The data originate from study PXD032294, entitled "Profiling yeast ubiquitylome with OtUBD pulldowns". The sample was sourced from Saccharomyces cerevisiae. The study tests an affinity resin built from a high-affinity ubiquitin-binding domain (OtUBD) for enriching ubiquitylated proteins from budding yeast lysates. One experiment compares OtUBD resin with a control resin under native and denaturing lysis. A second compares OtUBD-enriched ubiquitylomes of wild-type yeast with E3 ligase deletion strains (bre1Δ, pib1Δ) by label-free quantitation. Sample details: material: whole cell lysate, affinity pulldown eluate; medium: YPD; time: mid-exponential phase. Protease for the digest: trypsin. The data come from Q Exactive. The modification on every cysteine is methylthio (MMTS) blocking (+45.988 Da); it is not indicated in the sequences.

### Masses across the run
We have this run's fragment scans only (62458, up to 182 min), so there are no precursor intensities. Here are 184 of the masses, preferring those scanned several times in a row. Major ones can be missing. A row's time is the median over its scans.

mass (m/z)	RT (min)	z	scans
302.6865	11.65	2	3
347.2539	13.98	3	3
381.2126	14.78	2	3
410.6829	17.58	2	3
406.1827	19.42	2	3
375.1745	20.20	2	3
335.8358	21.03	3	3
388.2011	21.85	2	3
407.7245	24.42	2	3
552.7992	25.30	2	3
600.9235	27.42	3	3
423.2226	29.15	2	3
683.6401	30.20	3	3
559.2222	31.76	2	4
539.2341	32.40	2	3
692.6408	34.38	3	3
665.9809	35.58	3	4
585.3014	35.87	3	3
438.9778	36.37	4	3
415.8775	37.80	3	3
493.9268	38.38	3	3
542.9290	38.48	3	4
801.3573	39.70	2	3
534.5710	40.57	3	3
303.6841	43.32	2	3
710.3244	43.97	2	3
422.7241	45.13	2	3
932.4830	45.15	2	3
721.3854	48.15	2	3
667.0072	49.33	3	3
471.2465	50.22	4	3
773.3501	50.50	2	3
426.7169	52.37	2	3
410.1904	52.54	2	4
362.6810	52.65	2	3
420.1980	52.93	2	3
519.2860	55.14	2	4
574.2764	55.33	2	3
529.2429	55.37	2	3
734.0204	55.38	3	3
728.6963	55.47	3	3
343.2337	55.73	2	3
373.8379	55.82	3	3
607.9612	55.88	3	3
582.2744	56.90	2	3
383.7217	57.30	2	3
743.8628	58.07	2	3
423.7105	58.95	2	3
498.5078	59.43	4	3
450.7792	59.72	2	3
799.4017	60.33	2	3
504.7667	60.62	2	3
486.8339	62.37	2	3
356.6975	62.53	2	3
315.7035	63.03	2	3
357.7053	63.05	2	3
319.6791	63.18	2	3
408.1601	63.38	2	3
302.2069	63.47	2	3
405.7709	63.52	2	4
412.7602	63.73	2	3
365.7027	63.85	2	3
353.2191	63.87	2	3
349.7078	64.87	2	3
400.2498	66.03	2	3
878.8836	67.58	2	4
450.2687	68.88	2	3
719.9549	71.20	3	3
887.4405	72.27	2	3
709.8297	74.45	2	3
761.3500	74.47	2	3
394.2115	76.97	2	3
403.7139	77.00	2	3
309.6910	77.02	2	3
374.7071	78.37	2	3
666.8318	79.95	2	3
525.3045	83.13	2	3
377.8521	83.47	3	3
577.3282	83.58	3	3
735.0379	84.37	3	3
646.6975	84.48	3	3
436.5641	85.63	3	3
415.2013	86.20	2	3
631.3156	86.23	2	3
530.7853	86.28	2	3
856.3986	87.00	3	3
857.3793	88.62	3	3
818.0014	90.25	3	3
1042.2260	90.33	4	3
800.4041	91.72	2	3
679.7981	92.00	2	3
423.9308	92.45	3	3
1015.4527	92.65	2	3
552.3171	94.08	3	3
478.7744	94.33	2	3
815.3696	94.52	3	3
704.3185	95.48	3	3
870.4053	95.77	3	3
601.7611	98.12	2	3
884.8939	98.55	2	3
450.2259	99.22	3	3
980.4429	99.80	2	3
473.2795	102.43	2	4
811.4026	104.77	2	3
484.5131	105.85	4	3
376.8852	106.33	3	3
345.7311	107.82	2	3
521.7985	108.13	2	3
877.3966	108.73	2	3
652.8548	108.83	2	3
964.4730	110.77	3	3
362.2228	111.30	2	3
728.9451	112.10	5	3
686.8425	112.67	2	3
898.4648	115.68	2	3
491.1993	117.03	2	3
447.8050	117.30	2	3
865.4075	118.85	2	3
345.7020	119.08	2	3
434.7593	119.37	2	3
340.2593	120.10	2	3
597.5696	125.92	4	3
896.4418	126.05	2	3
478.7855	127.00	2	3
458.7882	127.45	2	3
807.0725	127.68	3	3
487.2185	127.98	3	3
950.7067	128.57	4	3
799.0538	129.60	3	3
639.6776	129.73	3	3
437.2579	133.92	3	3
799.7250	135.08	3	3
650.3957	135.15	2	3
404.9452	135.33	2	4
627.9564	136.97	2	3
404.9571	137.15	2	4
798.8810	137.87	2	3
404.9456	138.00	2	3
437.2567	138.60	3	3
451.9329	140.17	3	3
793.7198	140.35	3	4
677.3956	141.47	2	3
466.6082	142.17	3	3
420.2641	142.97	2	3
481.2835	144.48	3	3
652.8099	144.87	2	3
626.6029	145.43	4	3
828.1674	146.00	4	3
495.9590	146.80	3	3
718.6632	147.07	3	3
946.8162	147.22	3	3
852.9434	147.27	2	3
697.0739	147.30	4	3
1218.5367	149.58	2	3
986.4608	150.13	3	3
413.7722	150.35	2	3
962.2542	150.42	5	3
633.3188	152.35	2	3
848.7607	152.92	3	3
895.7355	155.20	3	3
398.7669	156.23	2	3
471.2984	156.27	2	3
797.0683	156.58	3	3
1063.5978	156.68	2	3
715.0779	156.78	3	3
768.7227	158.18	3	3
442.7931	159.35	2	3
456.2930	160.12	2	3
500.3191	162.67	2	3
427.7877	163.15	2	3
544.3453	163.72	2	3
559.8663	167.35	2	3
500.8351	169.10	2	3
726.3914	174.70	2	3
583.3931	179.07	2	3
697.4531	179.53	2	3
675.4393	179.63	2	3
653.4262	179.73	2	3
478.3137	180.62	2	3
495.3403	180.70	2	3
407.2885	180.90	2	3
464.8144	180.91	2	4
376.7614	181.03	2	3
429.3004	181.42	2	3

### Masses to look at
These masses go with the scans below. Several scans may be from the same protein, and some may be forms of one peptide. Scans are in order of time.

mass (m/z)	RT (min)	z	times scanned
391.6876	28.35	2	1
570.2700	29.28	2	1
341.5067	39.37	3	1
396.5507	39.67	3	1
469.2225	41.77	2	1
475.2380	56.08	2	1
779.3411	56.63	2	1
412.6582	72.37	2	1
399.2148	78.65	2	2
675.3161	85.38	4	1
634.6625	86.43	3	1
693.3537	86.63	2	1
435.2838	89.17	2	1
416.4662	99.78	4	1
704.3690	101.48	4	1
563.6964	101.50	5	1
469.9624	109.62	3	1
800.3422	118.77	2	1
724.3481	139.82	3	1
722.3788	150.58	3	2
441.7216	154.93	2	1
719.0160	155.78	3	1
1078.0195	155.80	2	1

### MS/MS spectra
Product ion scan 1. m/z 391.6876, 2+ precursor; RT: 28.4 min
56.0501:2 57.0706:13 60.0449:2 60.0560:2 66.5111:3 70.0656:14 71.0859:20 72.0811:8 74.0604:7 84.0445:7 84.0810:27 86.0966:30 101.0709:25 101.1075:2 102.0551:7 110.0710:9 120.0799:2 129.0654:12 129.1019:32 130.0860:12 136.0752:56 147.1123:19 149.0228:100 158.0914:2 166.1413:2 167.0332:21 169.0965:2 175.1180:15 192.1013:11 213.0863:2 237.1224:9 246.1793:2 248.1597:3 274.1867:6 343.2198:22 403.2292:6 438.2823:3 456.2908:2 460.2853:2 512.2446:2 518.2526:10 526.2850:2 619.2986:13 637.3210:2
Annotated peaks: no assignments
Proposed sequence: unknown

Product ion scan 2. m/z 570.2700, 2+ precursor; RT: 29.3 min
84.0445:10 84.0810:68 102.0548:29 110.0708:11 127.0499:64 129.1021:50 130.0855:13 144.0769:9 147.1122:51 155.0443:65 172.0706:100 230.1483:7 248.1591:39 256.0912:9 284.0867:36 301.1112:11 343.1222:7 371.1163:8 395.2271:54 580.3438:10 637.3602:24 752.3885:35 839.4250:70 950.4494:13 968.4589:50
Annotated peaks: 147.1122 y1 +K | 248.1591 y2 +T | 395.2271 y3 +F | 637.3602 y4 +K[GG] | 752.3885 y5 +D | 839.4250 y6 +S | 968.4589 y7 +E | 172.0706 b2 +GN | 301.1112 b3 +E | 129.1021 y1-18 | 130.0855 y1-17 | 230.1483 y2-18 | 950.4494 y7-18 | 155.0443 b2-17 | 284.0867 b3-17 | 371.1163 b4-17 | 144.0769 a2 | 84.0445 imm E-18 | 84.0810 imm K-17 | 102.0548 imm E
Proposed sequence: GNESDK[GG]FTK [0.90]
Source protein: S-adenosylmethionine permease SAM3 (SAM3, Q08986)

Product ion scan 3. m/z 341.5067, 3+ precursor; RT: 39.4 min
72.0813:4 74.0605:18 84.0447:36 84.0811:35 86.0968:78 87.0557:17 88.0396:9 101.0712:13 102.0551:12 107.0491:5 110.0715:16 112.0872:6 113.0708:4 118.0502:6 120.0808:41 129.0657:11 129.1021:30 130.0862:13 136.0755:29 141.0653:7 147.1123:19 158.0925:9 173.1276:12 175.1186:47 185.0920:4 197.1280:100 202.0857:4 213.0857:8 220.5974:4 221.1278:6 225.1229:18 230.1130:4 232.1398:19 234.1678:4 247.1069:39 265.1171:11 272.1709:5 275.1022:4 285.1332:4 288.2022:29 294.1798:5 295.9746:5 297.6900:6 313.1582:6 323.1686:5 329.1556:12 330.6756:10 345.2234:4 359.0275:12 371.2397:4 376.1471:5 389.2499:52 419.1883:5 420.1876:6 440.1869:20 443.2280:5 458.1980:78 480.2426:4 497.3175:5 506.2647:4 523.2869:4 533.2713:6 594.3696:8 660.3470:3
Annotated peaks: 147.1123 y1 +K | 74.0605 y1^2 | 294.1798 y2 +F | 523.2869 y4 +QT | 660.3470 y5 +H | 330.6756 y5^2 | 129.1021 y1-18 | 130.0862 y1-17 | 506.2647 y4-17 | 87.0557 a1 | 84.0447 imm Q-17 | 84.0811 imm K-17 | 101.0712 imm Q | 110.0715 imm H | 120.0808 imm F
Proposed sequence: NTFHQTFK [0.90]
Source protein: Alpha-1,3/1,6-mannosyltransferase ALG2 (ALG2, P43636)

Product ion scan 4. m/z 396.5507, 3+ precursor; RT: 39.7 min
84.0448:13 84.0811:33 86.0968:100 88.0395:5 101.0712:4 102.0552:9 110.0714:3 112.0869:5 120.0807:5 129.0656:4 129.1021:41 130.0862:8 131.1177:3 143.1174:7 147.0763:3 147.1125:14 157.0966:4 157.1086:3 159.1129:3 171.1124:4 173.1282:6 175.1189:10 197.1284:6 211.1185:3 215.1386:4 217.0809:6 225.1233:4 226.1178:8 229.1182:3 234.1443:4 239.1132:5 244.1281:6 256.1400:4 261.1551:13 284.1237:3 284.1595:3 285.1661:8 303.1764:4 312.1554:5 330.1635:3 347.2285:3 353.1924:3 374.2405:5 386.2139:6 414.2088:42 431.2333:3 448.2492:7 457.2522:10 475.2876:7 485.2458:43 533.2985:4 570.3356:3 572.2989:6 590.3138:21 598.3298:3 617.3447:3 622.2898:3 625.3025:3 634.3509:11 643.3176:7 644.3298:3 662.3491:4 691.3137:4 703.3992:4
Annotated peaks: 147.1125 y1 +K | 261.1551 y2 +N | 374.2405 y3 +L | 475.2876 y4 +T | 590.3138 y5 +D | 703.3992 y6 +I | 285.1661 b2 +RQ | 414.2088 b3 +E | 485.2458 b4 +A | 598.3298 b5 +I | 129.1021 y1-18 | 130.0862 y1-17 | 244.1281 y2-17 | 572.2989 y5-18 | 386.2139 a3 | 457.2522 a4 | 570.3356 a5 | 197.1284 int(TL-18) | 215.1386 int(TL) | 217.0809 int(DT) | 229.1182 int(ID) | 312.1554 int(IDT-18) | 330.1635 int(IDT) | 84.0448 imm E-18 | 84.0811 imm K-17 | 86.0968 imm L/I | 88.0395 imm D | 101.0712 imm Q | 102.0552 imm E | 112.0869 imm R-17
Proposed sequence: RQEAIDTLNK [0.99]
Source protein: 1-acyl-sn-glycerol-3-phosphate acyltransferase (SLC1, P33333)

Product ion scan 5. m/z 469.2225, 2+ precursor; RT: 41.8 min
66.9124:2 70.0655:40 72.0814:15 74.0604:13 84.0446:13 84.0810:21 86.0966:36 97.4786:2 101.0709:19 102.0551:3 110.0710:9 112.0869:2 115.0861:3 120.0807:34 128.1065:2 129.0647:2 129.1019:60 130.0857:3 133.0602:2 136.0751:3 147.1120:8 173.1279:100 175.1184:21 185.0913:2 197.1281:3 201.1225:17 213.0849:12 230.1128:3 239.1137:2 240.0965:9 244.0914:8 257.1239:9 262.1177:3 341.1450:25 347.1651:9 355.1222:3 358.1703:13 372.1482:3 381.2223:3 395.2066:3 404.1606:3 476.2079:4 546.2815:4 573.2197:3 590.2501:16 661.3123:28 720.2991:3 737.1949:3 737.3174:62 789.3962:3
Annotated peaks: 175.1184 y1 +R | 347.1651 y3 +GD | 476.2079 y4 +E | 590.2501 y5 +N | 737.3174 y6 +F | 201.1225 b2 +TV | 573.2197 y5-17 | 74.0604 a1 | 173.1279 a2 | 244.0914 int(NE) | 262.1177 int(FN) | 72.0814 imm V | 84.0446 imm E-18 | 102.0551 imm E | 112.0869 imm R-17 | 120.0807 imm F
Proposed sequence: TVFNEGDR [0.99]
Source protein: Alpha-1,3/1,6-mannosyltransferase ALG2 (ALG2, P43636)

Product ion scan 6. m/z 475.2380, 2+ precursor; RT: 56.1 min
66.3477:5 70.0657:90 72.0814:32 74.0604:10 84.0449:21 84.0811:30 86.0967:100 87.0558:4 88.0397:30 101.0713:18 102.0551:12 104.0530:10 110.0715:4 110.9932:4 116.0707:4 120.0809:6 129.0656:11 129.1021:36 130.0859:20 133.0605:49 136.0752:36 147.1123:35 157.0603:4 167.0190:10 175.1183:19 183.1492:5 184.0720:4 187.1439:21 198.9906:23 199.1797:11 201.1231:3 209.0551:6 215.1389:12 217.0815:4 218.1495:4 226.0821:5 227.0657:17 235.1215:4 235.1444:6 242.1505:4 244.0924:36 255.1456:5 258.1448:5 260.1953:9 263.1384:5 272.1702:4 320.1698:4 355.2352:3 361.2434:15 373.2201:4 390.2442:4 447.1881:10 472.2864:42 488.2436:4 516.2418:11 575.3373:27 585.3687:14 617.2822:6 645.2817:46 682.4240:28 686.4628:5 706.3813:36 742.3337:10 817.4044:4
Annotated peaks: 147.1123 y1 +K | 260.1953 y2 +L | 361.2434 y3 +T | 575.3373 y5 +VD | 706.3813 y6 +M | 244.0924 b2 +DQ | 129.1021 y1-18 | 130.0859 y1-17 | 817.4044 y7-17 | 226.0821 b2-18 | 227.0657 b2-17 | 88.0397 a1 | 447.1881 int(MVDT) | 72.0814 imm V | 74.0604 imm T | 84.0449 imm Q-17 | 84.0811 imm K-17 | 86.0967 imm L/I | 101.0713 imm Q | 104.0530 imm M
Proposed sequence: DQMVDTLK [0.85]
Source protein: 1-acyl-sn-glycerol-3-phosphate acyltransferase (SLC1, P33333)

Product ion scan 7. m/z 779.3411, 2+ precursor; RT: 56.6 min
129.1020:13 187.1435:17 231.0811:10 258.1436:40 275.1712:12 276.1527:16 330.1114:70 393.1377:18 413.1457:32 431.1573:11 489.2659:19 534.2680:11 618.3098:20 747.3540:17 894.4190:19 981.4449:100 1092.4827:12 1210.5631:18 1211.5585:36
Annotated peaks: 276.1527 y2 +EK | 489.2659 y4 +NV | 618.3098 y5 +E | 747.3540 y6 +E | 894.4190 y7 +F | 981.4449 y8 +S | 1210.5631 y10 +TQ | 129.1020 y1-18 | 258.1436 y2-18 | 1092.4827 y9-17 | 330.1114 b3-18 | 431.1573 b4-18
Proposed sequence: EAM[Oxidation]TQSFEENVEK [0.99]
Source protein: Alpha-1,3/1,6-mannosyltransferase ALG2 (ALG2, P43636)

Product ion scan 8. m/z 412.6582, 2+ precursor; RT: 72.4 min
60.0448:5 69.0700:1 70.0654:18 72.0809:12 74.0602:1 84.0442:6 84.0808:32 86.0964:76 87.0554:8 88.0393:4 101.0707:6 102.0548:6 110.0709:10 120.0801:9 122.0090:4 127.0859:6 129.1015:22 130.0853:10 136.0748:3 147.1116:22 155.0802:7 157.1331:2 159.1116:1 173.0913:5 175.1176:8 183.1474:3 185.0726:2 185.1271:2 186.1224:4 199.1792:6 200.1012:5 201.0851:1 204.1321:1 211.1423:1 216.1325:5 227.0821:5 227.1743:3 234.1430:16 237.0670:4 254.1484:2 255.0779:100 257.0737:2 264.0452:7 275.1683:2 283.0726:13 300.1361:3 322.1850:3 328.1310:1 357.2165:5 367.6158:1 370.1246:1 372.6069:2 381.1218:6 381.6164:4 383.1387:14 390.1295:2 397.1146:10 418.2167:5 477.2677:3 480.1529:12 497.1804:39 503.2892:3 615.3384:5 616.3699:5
Annotated peaks: no assignments
Proposed sequence: unassigned

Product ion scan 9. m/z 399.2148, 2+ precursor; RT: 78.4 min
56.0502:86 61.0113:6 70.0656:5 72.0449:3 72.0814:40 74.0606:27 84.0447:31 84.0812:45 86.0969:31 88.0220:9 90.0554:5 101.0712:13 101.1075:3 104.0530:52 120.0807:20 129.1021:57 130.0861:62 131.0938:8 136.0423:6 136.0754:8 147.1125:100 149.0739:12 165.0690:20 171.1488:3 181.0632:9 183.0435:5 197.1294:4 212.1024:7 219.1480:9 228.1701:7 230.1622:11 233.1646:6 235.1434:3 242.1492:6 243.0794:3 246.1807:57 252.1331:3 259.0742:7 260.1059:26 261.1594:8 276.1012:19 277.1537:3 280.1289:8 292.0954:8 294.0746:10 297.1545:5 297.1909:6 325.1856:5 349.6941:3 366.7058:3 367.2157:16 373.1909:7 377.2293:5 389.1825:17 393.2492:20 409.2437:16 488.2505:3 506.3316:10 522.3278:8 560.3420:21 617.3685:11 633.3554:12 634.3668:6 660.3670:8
Annotated peaks: no assignments
Proposed sequence: no peptide assigned

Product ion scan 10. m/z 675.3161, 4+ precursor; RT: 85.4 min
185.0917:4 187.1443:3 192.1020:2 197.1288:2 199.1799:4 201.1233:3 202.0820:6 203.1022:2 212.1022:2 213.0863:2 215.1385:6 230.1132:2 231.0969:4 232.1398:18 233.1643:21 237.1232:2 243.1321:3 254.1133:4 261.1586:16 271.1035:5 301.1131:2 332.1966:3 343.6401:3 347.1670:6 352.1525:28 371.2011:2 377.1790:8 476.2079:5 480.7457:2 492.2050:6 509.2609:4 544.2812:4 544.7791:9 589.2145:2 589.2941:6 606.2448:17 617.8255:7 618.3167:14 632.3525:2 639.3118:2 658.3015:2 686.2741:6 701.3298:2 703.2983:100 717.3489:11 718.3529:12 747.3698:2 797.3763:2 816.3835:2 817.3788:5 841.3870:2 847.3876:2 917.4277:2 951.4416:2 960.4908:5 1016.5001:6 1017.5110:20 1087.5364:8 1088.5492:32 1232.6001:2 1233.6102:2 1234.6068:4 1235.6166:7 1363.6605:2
Annotated peaks: 377.1790 y3 +SDR | 492.2050 y4 +D | 606.2448 y5 +N | 703.2983 y6 +P | 352.1525 y6^2 | 816.3835 y7 +I | 917.4277 y8 +T | 301.1131 b3 +GNE | 1234.6068 b10 | 1363.6605 b11 +E | 797.3763 b13^2 +TE | 589.2145 y5-17 | 686.2741 y6-17 | 343.6401 y6-17^2
Proposed sequence: GNESDK[GG]FTKIETESTTIPNDSDR [0.20]; or GNESDKFTK[GG]IETESTTIPNDSDR [0.20]
The peaks do not settle the modification site.
Source protein: S-adenosylmethionine permease SAM3 (SAM3, Q08986), if the peptide is right

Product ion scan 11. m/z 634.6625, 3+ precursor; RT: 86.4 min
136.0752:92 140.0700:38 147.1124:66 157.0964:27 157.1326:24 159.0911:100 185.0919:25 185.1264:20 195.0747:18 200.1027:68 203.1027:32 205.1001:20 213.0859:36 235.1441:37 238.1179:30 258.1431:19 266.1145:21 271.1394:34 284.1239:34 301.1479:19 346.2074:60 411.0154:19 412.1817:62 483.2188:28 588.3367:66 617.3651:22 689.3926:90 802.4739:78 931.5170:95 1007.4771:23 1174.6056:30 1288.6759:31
Annotated peaks: 147.1124 y1 +K | 346.2074 y3 +AQ | 689.3926 y5 +TK[GG] | 802.4739 y6 +L | 931.5170 y7 +E | 1174.6056 y9 +GW | 258.1431 y2-17 | 213.0859 b2-18 | 284.1239 b3-18 | 412.1817 b4-18 | 483.2188 b5-18 | 203.1027 a2 | 157.1326 int(AI-28) | 185.1264 int(AI) | 200.1027 int(AQ) | 271.1394 int(AQA) | 301.1479 int(TAQ) | 159.0911 imm W
Proposed sequence: ETAQAINGWELTK[GG]AQK [0.90]
Source protein: Large ribosomal subunit protein uL22A (RPL17A, P05740) (or a close relative)

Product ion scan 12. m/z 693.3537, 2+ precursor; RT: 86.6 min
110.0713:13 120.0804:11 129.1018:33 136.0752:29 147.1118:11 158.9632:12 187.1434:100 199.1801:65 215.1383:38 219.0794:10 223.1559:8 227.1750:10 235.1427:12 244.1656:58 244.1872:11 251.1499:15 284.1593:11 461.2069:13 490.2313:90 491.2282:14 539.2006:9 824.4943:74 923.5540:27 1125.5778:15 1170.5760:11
Annotated peaks: no assignments
Proposed sequence: no reliable match

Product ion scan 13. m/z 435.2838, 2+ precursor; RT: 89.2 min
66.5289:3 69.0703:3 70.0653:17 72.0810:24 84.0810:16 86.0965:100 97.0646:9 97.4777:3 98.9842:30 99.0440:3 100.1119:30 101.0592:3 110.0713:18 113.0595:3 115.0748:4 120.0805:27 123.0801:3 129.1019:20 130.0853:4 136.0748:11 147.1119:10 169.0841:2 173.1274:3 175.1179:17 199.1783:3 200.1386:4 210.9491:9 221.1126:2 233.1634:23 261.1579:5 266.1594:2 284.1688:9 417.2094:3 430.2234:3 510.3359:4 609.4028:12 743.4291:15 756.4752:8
Annotated peaks: 147.1119 y1 +K | 284.1688 y2 +H | 510.3359 y4 +LL | 609.4028 y5 +V | 756.4752 y6 +F | 261.1579 b2 +IF | 129.1019 y1-18 | 130.0853 y1-17 | 266.1594 y2-18 | 233.1634 a2 | 72.0810 imm V | 84.0810 imm K-17 | 86.0965 imm L/I | 110.0713 imm H | 120.0805 imm F
Proposed sequence: IFVLLHK [0.99]
Source protein: GTP-binding protein GTR1 (GTR1, Q00582)

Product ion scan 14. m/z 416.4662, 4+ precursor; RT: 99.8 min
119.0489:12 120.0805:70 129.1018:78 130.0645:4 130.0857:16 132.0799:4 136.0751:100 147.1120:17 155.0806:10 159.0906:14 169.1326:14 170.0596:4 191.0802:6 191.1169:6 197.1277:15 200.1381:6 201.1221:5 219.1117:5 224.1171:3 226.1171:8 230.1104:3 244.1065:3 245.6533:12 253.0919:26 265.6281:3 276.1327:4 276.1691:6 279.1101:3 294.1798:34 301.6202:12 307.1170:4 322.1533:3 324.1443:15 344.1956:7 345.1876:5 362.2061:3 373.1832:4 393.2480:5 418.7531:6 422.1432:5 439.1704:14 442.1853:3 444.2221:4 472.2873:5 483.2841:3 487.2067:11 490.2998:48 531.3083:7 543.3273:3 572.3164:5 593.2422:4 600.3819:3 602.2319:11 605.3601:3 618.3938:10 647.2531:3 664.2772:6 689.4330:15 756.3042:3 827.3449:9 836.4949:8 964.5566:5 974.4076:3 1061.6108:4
Annotated peaks: 147.1120 y1 +K | 294.1798 y2 +F | 393.2480 y3 +V | 197.1277 y3^2 | 490.2998 y4 +P | 245.6533 y4^2 | 618.3938 y5 +K | 689.4330 y6 +A | 836.4949 y7 +F | 418.7531 y7^2 | 964.5566 y9 +GA | 1061.6108 y10 +P | 531.3083 y10^2 | 487.2067 b3 +YWH | 244.1065 b3^2 | 602.2319 b4 +D | 301.6202 b4^2 | 756.3042 b6 +PG | 827.3449 b7 +A | 974.4076 b8 +F | 129.1018 y1-18 | 130.0857 y1-17 | 276.1691 y2-18 | 472.2873 y4-18 | 322.1533 a2 | 155.0806 int(PG) | 191.1169 int(AF-28) | 200.1381 int(AK) | 219.1117 int(AF) | 226.1171 int(PGA) | 253.0919 int(HD) | 276.1327 int(GAF) | 324.1443 int(WH) | 344.1956 int(PVF) | 373.1832 int(PGAF) | 439.1704 int(WHD) | 444.2221 int(PGAFA) | 572.3164 int(PGAFAK) | 120.0805 imm F | 136.0751 imm Y | 159.0906 imm W
Proposed sequence: YWHDPGAFAKPVFK [0.99]
Source protein: S-adenosylmethionine permease SAM3 (SAM3, Q08986)

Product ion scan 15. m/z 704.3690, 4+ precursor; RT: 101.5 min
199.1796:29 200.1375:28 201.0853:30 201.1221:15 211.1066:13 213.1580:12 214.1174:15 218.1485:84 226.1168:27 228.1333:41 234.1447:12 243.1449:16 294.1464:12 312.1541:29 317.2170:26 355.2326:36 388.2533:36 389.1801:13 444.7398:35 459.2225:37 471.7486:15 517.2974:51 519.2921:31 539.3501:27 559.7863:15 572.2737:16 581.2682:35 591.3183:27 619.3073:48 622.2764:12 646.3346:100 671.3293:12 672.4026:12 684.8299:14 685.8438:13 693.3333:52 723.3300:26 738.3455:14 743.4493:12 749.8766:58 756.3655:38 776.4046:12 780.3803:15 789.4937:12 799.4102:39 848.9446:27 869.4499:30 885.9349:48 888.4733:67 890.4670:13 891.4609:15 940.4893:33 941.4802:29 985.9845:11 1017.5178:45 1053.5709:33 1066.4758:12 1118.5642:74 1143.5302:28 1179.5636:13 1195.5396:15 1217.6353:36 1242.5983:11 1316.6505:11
Annotated peaks: 218.1485 y2 +AK | 317.2170 y3 +V | 388.2533 y4 +A | 517.2974 y5 +E | 646.3346 y6 +E | 888.4733 y7 +K[GG] | 444.7398 y7^2 | 1017.5178 y8 +E | 1118.5642 y9 +T | 559.7863 y9^2 | 1217.6353 y10 +V | 228.1333 b2 +IN | 519.2921 b4 +KY | 1143.5302 b10 | 572.2737 b10^2 | 693.3333 b12^2 +IE | 749.8766 b13^2 +L | 799.4102 b14^2 +V | 848.9446 b15^2 +V | 201.1221 y2-17 | 211.1066 b2-17 | 684.8299 b12-17^2 | 890.4670 b16-18^2 | 200.1375 a2 | 201.0853 int(EA) | 213.1580 int(LV) | 243.1449 int(NK)
Proposed sequence: INKYESSPSHIELVVTEK[GG]EEAVAK [0.90]
Source protein: Large ribosomal subunit protein uL22A (RPL17A, P05740) (or a close relative)

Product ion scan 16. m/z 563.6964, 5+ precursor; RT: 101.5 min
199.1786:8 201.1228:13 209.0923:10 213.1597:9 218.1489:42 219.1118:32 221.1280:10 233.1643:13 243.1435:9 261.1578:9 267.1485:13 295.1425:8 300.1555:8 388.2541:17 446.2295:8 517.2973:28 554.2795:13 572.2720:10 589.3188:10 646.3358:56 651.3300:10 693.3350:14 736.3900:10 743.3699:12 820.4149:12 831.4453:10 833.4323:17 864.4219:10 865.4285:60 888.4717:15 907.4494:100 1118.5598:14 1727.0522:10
Annotated peaks: 218.1489 y2 +AK | 388.2541 y4 +AV | 517.2973 y5 +E | 646.3358 y6 +E | 888.4717 y7 +K[GG] | 1118.5598 y9 +TE | 820.4149 y21^3 | 572.2720 b10^2 | 693.3350 b12^2 +IE | 201.1228 y2-17 | 300.1555 int(EAV)
Proposed sequence: INKYESSPSHIELVVTEK[GG]EEAVAK [0.40]
Source protein: Large ribosomal subunit protein uL22A (RPL17A, P05740) (or a close relative), if the peptide is right

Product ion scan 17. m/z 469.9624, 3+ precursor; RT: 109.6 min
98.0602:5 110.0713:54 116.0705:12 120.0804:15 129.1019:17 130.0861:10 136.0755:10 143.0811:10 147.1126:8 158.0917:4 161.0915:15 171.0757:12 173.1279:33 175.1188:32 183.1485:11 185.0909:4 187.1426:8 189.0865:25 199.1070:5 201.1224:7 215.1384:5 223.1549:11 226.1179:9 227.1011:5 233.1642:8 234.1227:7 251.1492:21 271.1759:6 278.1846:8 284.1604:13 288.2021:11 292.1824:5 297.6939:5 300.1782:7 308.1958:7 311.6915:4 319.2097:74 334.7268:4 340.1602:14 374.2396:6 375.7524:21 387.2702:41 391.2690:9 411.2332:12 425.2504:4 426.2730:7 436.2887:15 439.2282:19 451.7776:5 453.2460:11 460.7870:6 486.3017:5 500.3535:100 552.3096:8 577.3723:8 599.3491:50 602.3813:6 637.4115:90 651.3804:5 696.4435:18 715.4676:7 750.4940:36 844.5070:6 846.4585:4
Annotated peaks: 147.1126 y1 +K | 374.2396 y3 +NI | 599.3491 y5 +PQ | 300.1782 y5^2 | 486.3017 b4 | 292.1824 b5^2 +P | 696.4435 b6 +L | 129.1019 y1-18 | 130.0861 y1-17 | 233.1642 a2 | 120.0804 imm F
Proposed sequence: FIKPPLIPQNIK [0.90]
Source protein: Dolichyl pyrophosphate Glc1Man9GlcNAc2 alpha-1,3-glucosyltransferase (ALG8, P40351)

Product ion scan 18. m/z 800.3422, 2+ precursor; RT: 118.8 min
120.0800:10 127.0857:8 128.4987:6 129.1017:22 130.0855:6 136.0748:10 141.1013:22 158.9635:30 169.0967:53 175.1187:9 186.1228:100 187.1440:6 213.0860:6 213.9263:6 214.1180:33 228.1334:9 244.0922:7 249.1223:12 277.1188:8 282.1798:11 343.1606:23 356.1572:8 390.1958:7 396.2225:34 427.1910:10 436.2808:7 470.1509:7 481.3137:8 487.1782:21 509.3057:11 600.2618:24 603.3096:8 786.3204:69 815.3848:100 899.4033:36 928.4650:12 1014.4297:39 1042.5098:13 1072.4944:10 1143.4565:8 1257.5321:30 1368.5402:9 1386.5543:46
Annotated peaks: 175.1187 y1 +R | 487.1782 y3 +CY | 600.2618 y4 +L | 786.3204 y6 +GE | 899.4033 y7 +I | 1014.4297 y8 +D | 1257.5321 y10 +NE | 1386.5543 y11 +E | 214.1180 b2 +NV | 343.1606 b3 +E | 470.1509 y3-17 | 1368.5402 y11-18 | 186.1228 a2 | 244.0922 int(EN) | 136.0748 imm Y
Proposed sequence: NVENEDIGELCYR [0.99]
Source protein: Protein HGH1 (HGH1, P48362)

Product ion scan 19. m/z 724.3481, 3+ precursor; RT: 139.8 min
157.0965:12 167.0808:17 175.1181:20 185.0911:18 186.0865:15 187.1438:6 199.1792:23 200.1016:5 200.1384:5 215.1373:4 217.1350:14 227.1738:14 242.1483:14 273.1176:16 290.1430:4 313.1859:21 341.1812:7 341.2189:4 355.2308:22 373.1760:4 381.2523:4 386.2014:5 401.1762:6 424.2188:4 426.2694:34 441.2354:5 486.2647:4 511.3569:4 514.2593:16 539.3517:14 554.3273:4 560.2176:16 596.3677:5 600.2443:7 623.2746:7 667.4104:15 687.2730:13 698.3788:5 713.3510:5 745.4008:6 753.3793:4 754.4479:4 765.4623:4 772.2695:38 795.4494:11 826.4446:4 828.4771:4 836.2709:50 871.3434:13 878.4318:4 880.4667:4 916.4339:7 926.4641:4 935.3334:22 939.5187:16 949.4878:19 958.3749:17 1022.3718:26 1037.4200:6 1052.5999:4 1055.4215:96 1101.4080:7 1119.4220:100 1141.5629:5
Annotated peaks: 175.1181 y1 +R | 290.1430 y2 +D | 600.2443 y4 +YM[Oxidation] | 687.2730 y5 +S | 836.2709 y6 +C | 935.3334 y7 +V | 1022.3718 y8 +S | 1119.4220 y9 +P | 560.2176 y9^2 | 227.1738 b2 +LI | 355.2308 b3 +Q | 426.2694 b4 +A | 539.3517 b5 +L | 596.3677 b6 +G | 667.4104 b7 +A | 754.4479 b8 +S | 939.5187 b10 +GQ | 1052.5999 b11 +L | 273.1176 y2-17 | 623.2746 y5-64 | 772.2695 y6-64 | 871.3434 y7-64 | 958.3749 y8-64 | 1055.4215 y9-64 | 1101.4080 y9-18 | 199.1792 a2 | 511.3569 a5 | 157.0965 int(PS-28) | 167.0808 int(PS-18) | 185.0911 int(PS) | 186.0865 int(GQ) | 200.1016 int(QA) | 242.1483 int(IQ) | 313.1859 int(IQA) | 386.2014 int(SGQL)
Proposed sequence: LIQALGASGQLPSVCSYM[Oxidation]DR [0.60]; or IIQALGASGQLPSVCSYM[Oxidation]DR [0.35]
These differ only by I and L, which have the same mass.
Source protein: S-adenosylmethionine permease SAM3 (SAM3, Q08986)

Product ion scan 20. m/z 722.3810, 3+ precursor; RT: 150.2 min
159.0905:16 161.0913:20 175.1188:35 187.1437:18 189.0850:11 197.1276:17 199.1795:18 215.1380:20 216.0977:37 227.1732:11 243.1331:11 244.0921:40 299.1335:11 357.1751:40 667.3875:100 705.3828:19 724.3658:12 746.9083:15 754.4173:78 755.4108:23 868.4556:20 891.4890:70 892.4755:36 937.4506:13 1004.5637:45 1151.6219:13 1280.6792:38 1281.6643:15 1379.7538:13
Annotated peaks: 175.1188 y1 +R | 667.3875 y6 | 754.4173 y7 +S | 891.4890 y8 +H | 1004.5637 y9 +L | 1151.6219 y10 +F | 1280.6792 y11 +E | 1379.7538 y12 +V | 746.9083 y13^2 +L | 868.4556 y15^2 +NE | 189.0850 b2 +TS | 299.1335 b3-18 | 161.0913 a2 | 215.1380 int(EL-28) | 216.0977 int(SQ) | 243.1331 int(EL) | 244.0921 int(NE) | 357.1751 int(LNE)
Proposed sequence: TSQLNELVEFLHSPQPAVR [0.99]
Source protein: Protein HGH1 (HGH1, P48362)

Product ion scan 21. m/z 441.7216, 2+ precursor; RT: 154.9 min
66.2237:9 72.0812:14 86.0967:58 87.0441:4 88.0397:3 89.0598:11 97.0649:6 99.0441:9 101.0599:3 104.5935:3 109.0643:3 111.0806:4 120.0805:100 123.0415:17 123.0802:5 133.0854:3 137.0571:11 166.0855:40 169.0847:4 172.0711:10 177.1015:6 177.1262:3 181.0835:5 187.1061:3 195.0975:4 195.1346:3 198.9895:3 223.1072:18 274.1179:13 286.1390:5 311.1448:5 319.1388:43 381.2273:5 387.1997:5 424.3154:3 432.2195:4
Annotated peaks: 166.0855 y1 +F | 223.1072 y2 +G | 172.0711 b2 +NG | 319.1388 b3 +F | 432.2195 b4 +I | 286.1390 int(LDG) | 86.0967 imm L/I | 88.0397 imm D | 120.0805 imm F
Proposed sequence: NGFILDGF [0.95]
Source protein: Adenylate kinase (ADK1, P07170)

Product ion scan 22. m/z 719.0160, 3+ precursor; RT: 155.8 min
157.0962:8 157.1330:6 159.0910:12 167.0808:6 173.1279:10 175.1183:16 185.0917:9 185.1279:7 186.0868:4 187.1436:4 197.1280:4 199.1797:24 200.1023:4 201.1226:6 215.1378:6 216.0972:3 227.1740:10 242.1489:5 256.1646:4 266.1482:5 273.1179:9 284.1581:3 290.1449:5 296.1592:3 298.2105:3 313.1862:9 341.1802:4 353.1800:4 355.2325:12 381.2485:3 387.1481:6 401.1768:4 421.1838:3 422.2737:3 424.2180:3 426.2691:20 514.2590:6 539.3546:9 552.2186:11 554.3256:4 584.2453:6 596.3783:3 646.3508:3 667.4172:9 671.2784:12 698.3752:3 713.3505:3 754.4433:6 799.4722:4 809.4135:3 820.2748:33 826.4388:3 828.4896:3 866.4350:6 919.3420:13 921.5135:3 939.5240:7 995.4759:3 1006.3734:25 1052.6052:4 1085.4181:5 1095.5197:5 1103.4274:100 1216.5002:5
Annotated peaks: 175.1183 y1 +R | 290.1449 y2 +D | 421.1838 y3 +M | 584.2453 y4 +Y | 671.2784 y5 +S | 820.2748 y6 +C | 919.3420 y7 +V | 1006.3734 y8 +S | 1103.4274 y9 +P | 552.2186 y9^2 | 1216.5002 y10 +L | 227.1740 b2 +LI | 355.2325 b3 +Q | 426.2691 b4 +A | 539.3546 b5 +L | 596.3783 b6 +G | 667.4172 b7 +A | 754.4433 b8 +S | 939.5240 b10 +GQ | 1052.6052 b11 +L | 273.1179 y2-17 | 1085.4181 y9-18 | 921.5135 b10-18 | 199.1797 a2 | 157.0962 int(PS-28) | 157.1330 int(AL-28) | 167.0808 int(PS-18) | 185.0917 int(PS) | 185.1279 int(AL) | 186.0868 int(GQ) | 200.1023 int(QA) | 216.0972 int(GAS) | 242.1489 int(IQ) | 266.1482 int(PSV-18) | 284.1581 int(PSV) | 313.1862 int(IQA)
Proposed sequence: LIQALGASGQLPSVCSYMDR [0.60]; or IIQALGASGQLPSVCSYMDR [0.35]
These differ only by I and L, which have the same mass.
Source protein: S-adenosylmethionine permease SAM3 (SAM3, Q08986)

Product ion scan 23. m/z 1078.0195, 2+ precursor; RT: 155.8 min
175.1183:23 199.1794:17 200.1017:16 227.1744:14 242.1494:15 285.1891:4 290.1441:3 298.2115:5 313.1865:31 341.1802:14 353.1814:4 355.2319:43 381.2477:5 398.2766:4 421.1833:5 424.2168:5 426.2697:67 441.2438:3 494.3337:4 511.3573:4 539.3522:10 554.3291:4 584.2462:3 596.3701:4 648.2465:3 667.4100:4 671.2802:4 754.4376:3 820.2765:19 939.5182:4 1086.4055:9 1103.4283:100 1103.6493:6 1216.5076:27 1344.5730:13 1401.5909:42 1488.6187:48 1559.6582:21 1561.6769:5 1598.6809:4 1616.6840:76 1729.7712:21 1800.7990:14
Annotated peaks: 175.1183 y1 +R | 290.1441 y2 +D | 421.1833 y3 +M | 584.2462 y4 +Y | 671.2802 y5 +S | 820.2765 y6 +C | 1103.4283 y9 +PSV | 1216.5076 y10 +L | 1344.5730 y11 +Q | 1401.5909 y12 +G | 1488.6187 y13 +S | 1559.6582 y14 +A | 1616.6840 y15 +G | 1729.7712 y16 +L | 1800.7990 y17 +A | 227.1744 b2 +LI | 355.2319 b3 +Q | 426.2697 b4 +A | 539.3522 b5 +L | 596.3701 b6 +G | 667.4100 b7 +A | 754.4376 b8 +S | 939.5182 b10 +GQ | 1086.4055 y9-17 | 1598.6809 y15-18 | 199.1794 a2 | 398.2766 a4 | 511.3573 a5 | 200.1017 int(QA) | 242.1494 int(IQ) | 313.1865 int(IQA)
Proposed sequence: LIQALGASGQLPSVCSYMDR [0.60]; or IIQALGASGQLPSVCSYMDR [0.35]
These differ only by I and L, which have the same mass.
Source protein: S-adenosylmethionine permease SAM3 (SAM3, Q08986)

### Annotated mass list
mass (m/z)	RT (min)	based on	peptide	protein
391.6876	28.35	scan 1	no label	-
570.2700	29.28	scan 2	GNESDK[GG]FTK	SAM3
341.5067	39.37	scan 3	NTFHQTFK	ALG2
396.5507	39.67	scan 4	RQEAIDTLNK	SLC1
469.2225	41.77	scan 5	TVFNEGDR	ALG2
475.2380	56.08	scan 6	DQMVDTLK	SLC1
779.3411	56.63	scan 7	EAM[Oxidation]TQSFEENVEK	ALG2
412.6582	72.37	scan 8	no label	-
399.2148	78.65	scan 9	no label	-
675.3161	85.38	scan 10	GNESDK[GG]FTKIETESTTIPNDSDR (only a guess)	SAM3, if the peptide is right
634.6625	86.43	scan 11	ETAQAINGWELTK[GG]AQK	RPL17A (or a close relative)
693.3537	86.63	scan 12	no label	-
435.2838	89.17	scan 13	IFVLLHK	GTR1
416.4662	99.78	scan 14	YWHDPGAFAKPVFK	SAM3
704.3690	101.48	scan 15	INKYESSPSHIELVVTEK[GG]EEAVAK	RPL17A (or a close relative)
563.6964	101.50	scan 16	INKYESSPSHIELVVTEK[GG]EEAVAK (only a guess)	RPL17A (or a close relative), if the peptide is right
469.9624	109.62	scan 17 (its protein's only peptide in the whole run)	FIKPPLIPQNIK	ALG8 (rests on one peptide)
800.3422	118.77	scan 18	NVENEDIGELCYR	HGH1
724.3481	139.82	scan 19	LIQALGASGQLPSVCSYM[Oxidation]DR (I or L uncertain)	SAM3
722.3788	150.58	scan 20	TSQLNELVEFLHSPQPAVR	HGH1
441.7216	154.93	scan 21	NGFILDGF	ADK1
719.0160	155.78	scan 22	LIQALGASGQLPSVCSYMDR (I or L uncertain)	SAM3
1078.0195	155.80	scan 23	LIQALGASGQLPSVCSYMDR (I or L uncertain)	SAM3

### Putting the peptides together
- Scans 2, 14, 19, 22 and 23: 3 peptides of S-adenosylmethionine permease SAM3 (SAM3, Q08986). These scans cover residues 7-15, 252-265 and 384-403 of its 587 residues. Scan 10 may belong here too.
- Scans 3, 5 and 7: 3 peptides of Alpha-1,3/1,6-mannosyltransferase ALG2 (ALG2, P43636). These scans cover residues 174-181, 211-218 and 420-432 of its 503 residues.
- Scans 4 and 6: 2 peptides of 1-acyl-sn-glycerol-3-phosphate acyltransferase (SLC1, P33333). These scans cover residues 130-139 and 236-243 of its 303 residues.
- Scans 11 and 15: 2 peptides of Large ribosomal subunit protein uL22A (RPL17A, P05740). These scans cover residues 31-46 and 136-159 of its 184 residues. Each could also come from a close relative. Scan 16 may belong here too.
- Scans 18 and 20: 2 peptides of Protein HGH1 (HGH1, P48362). These scans cover residues 2-20 and 335-347 of its 394 residues.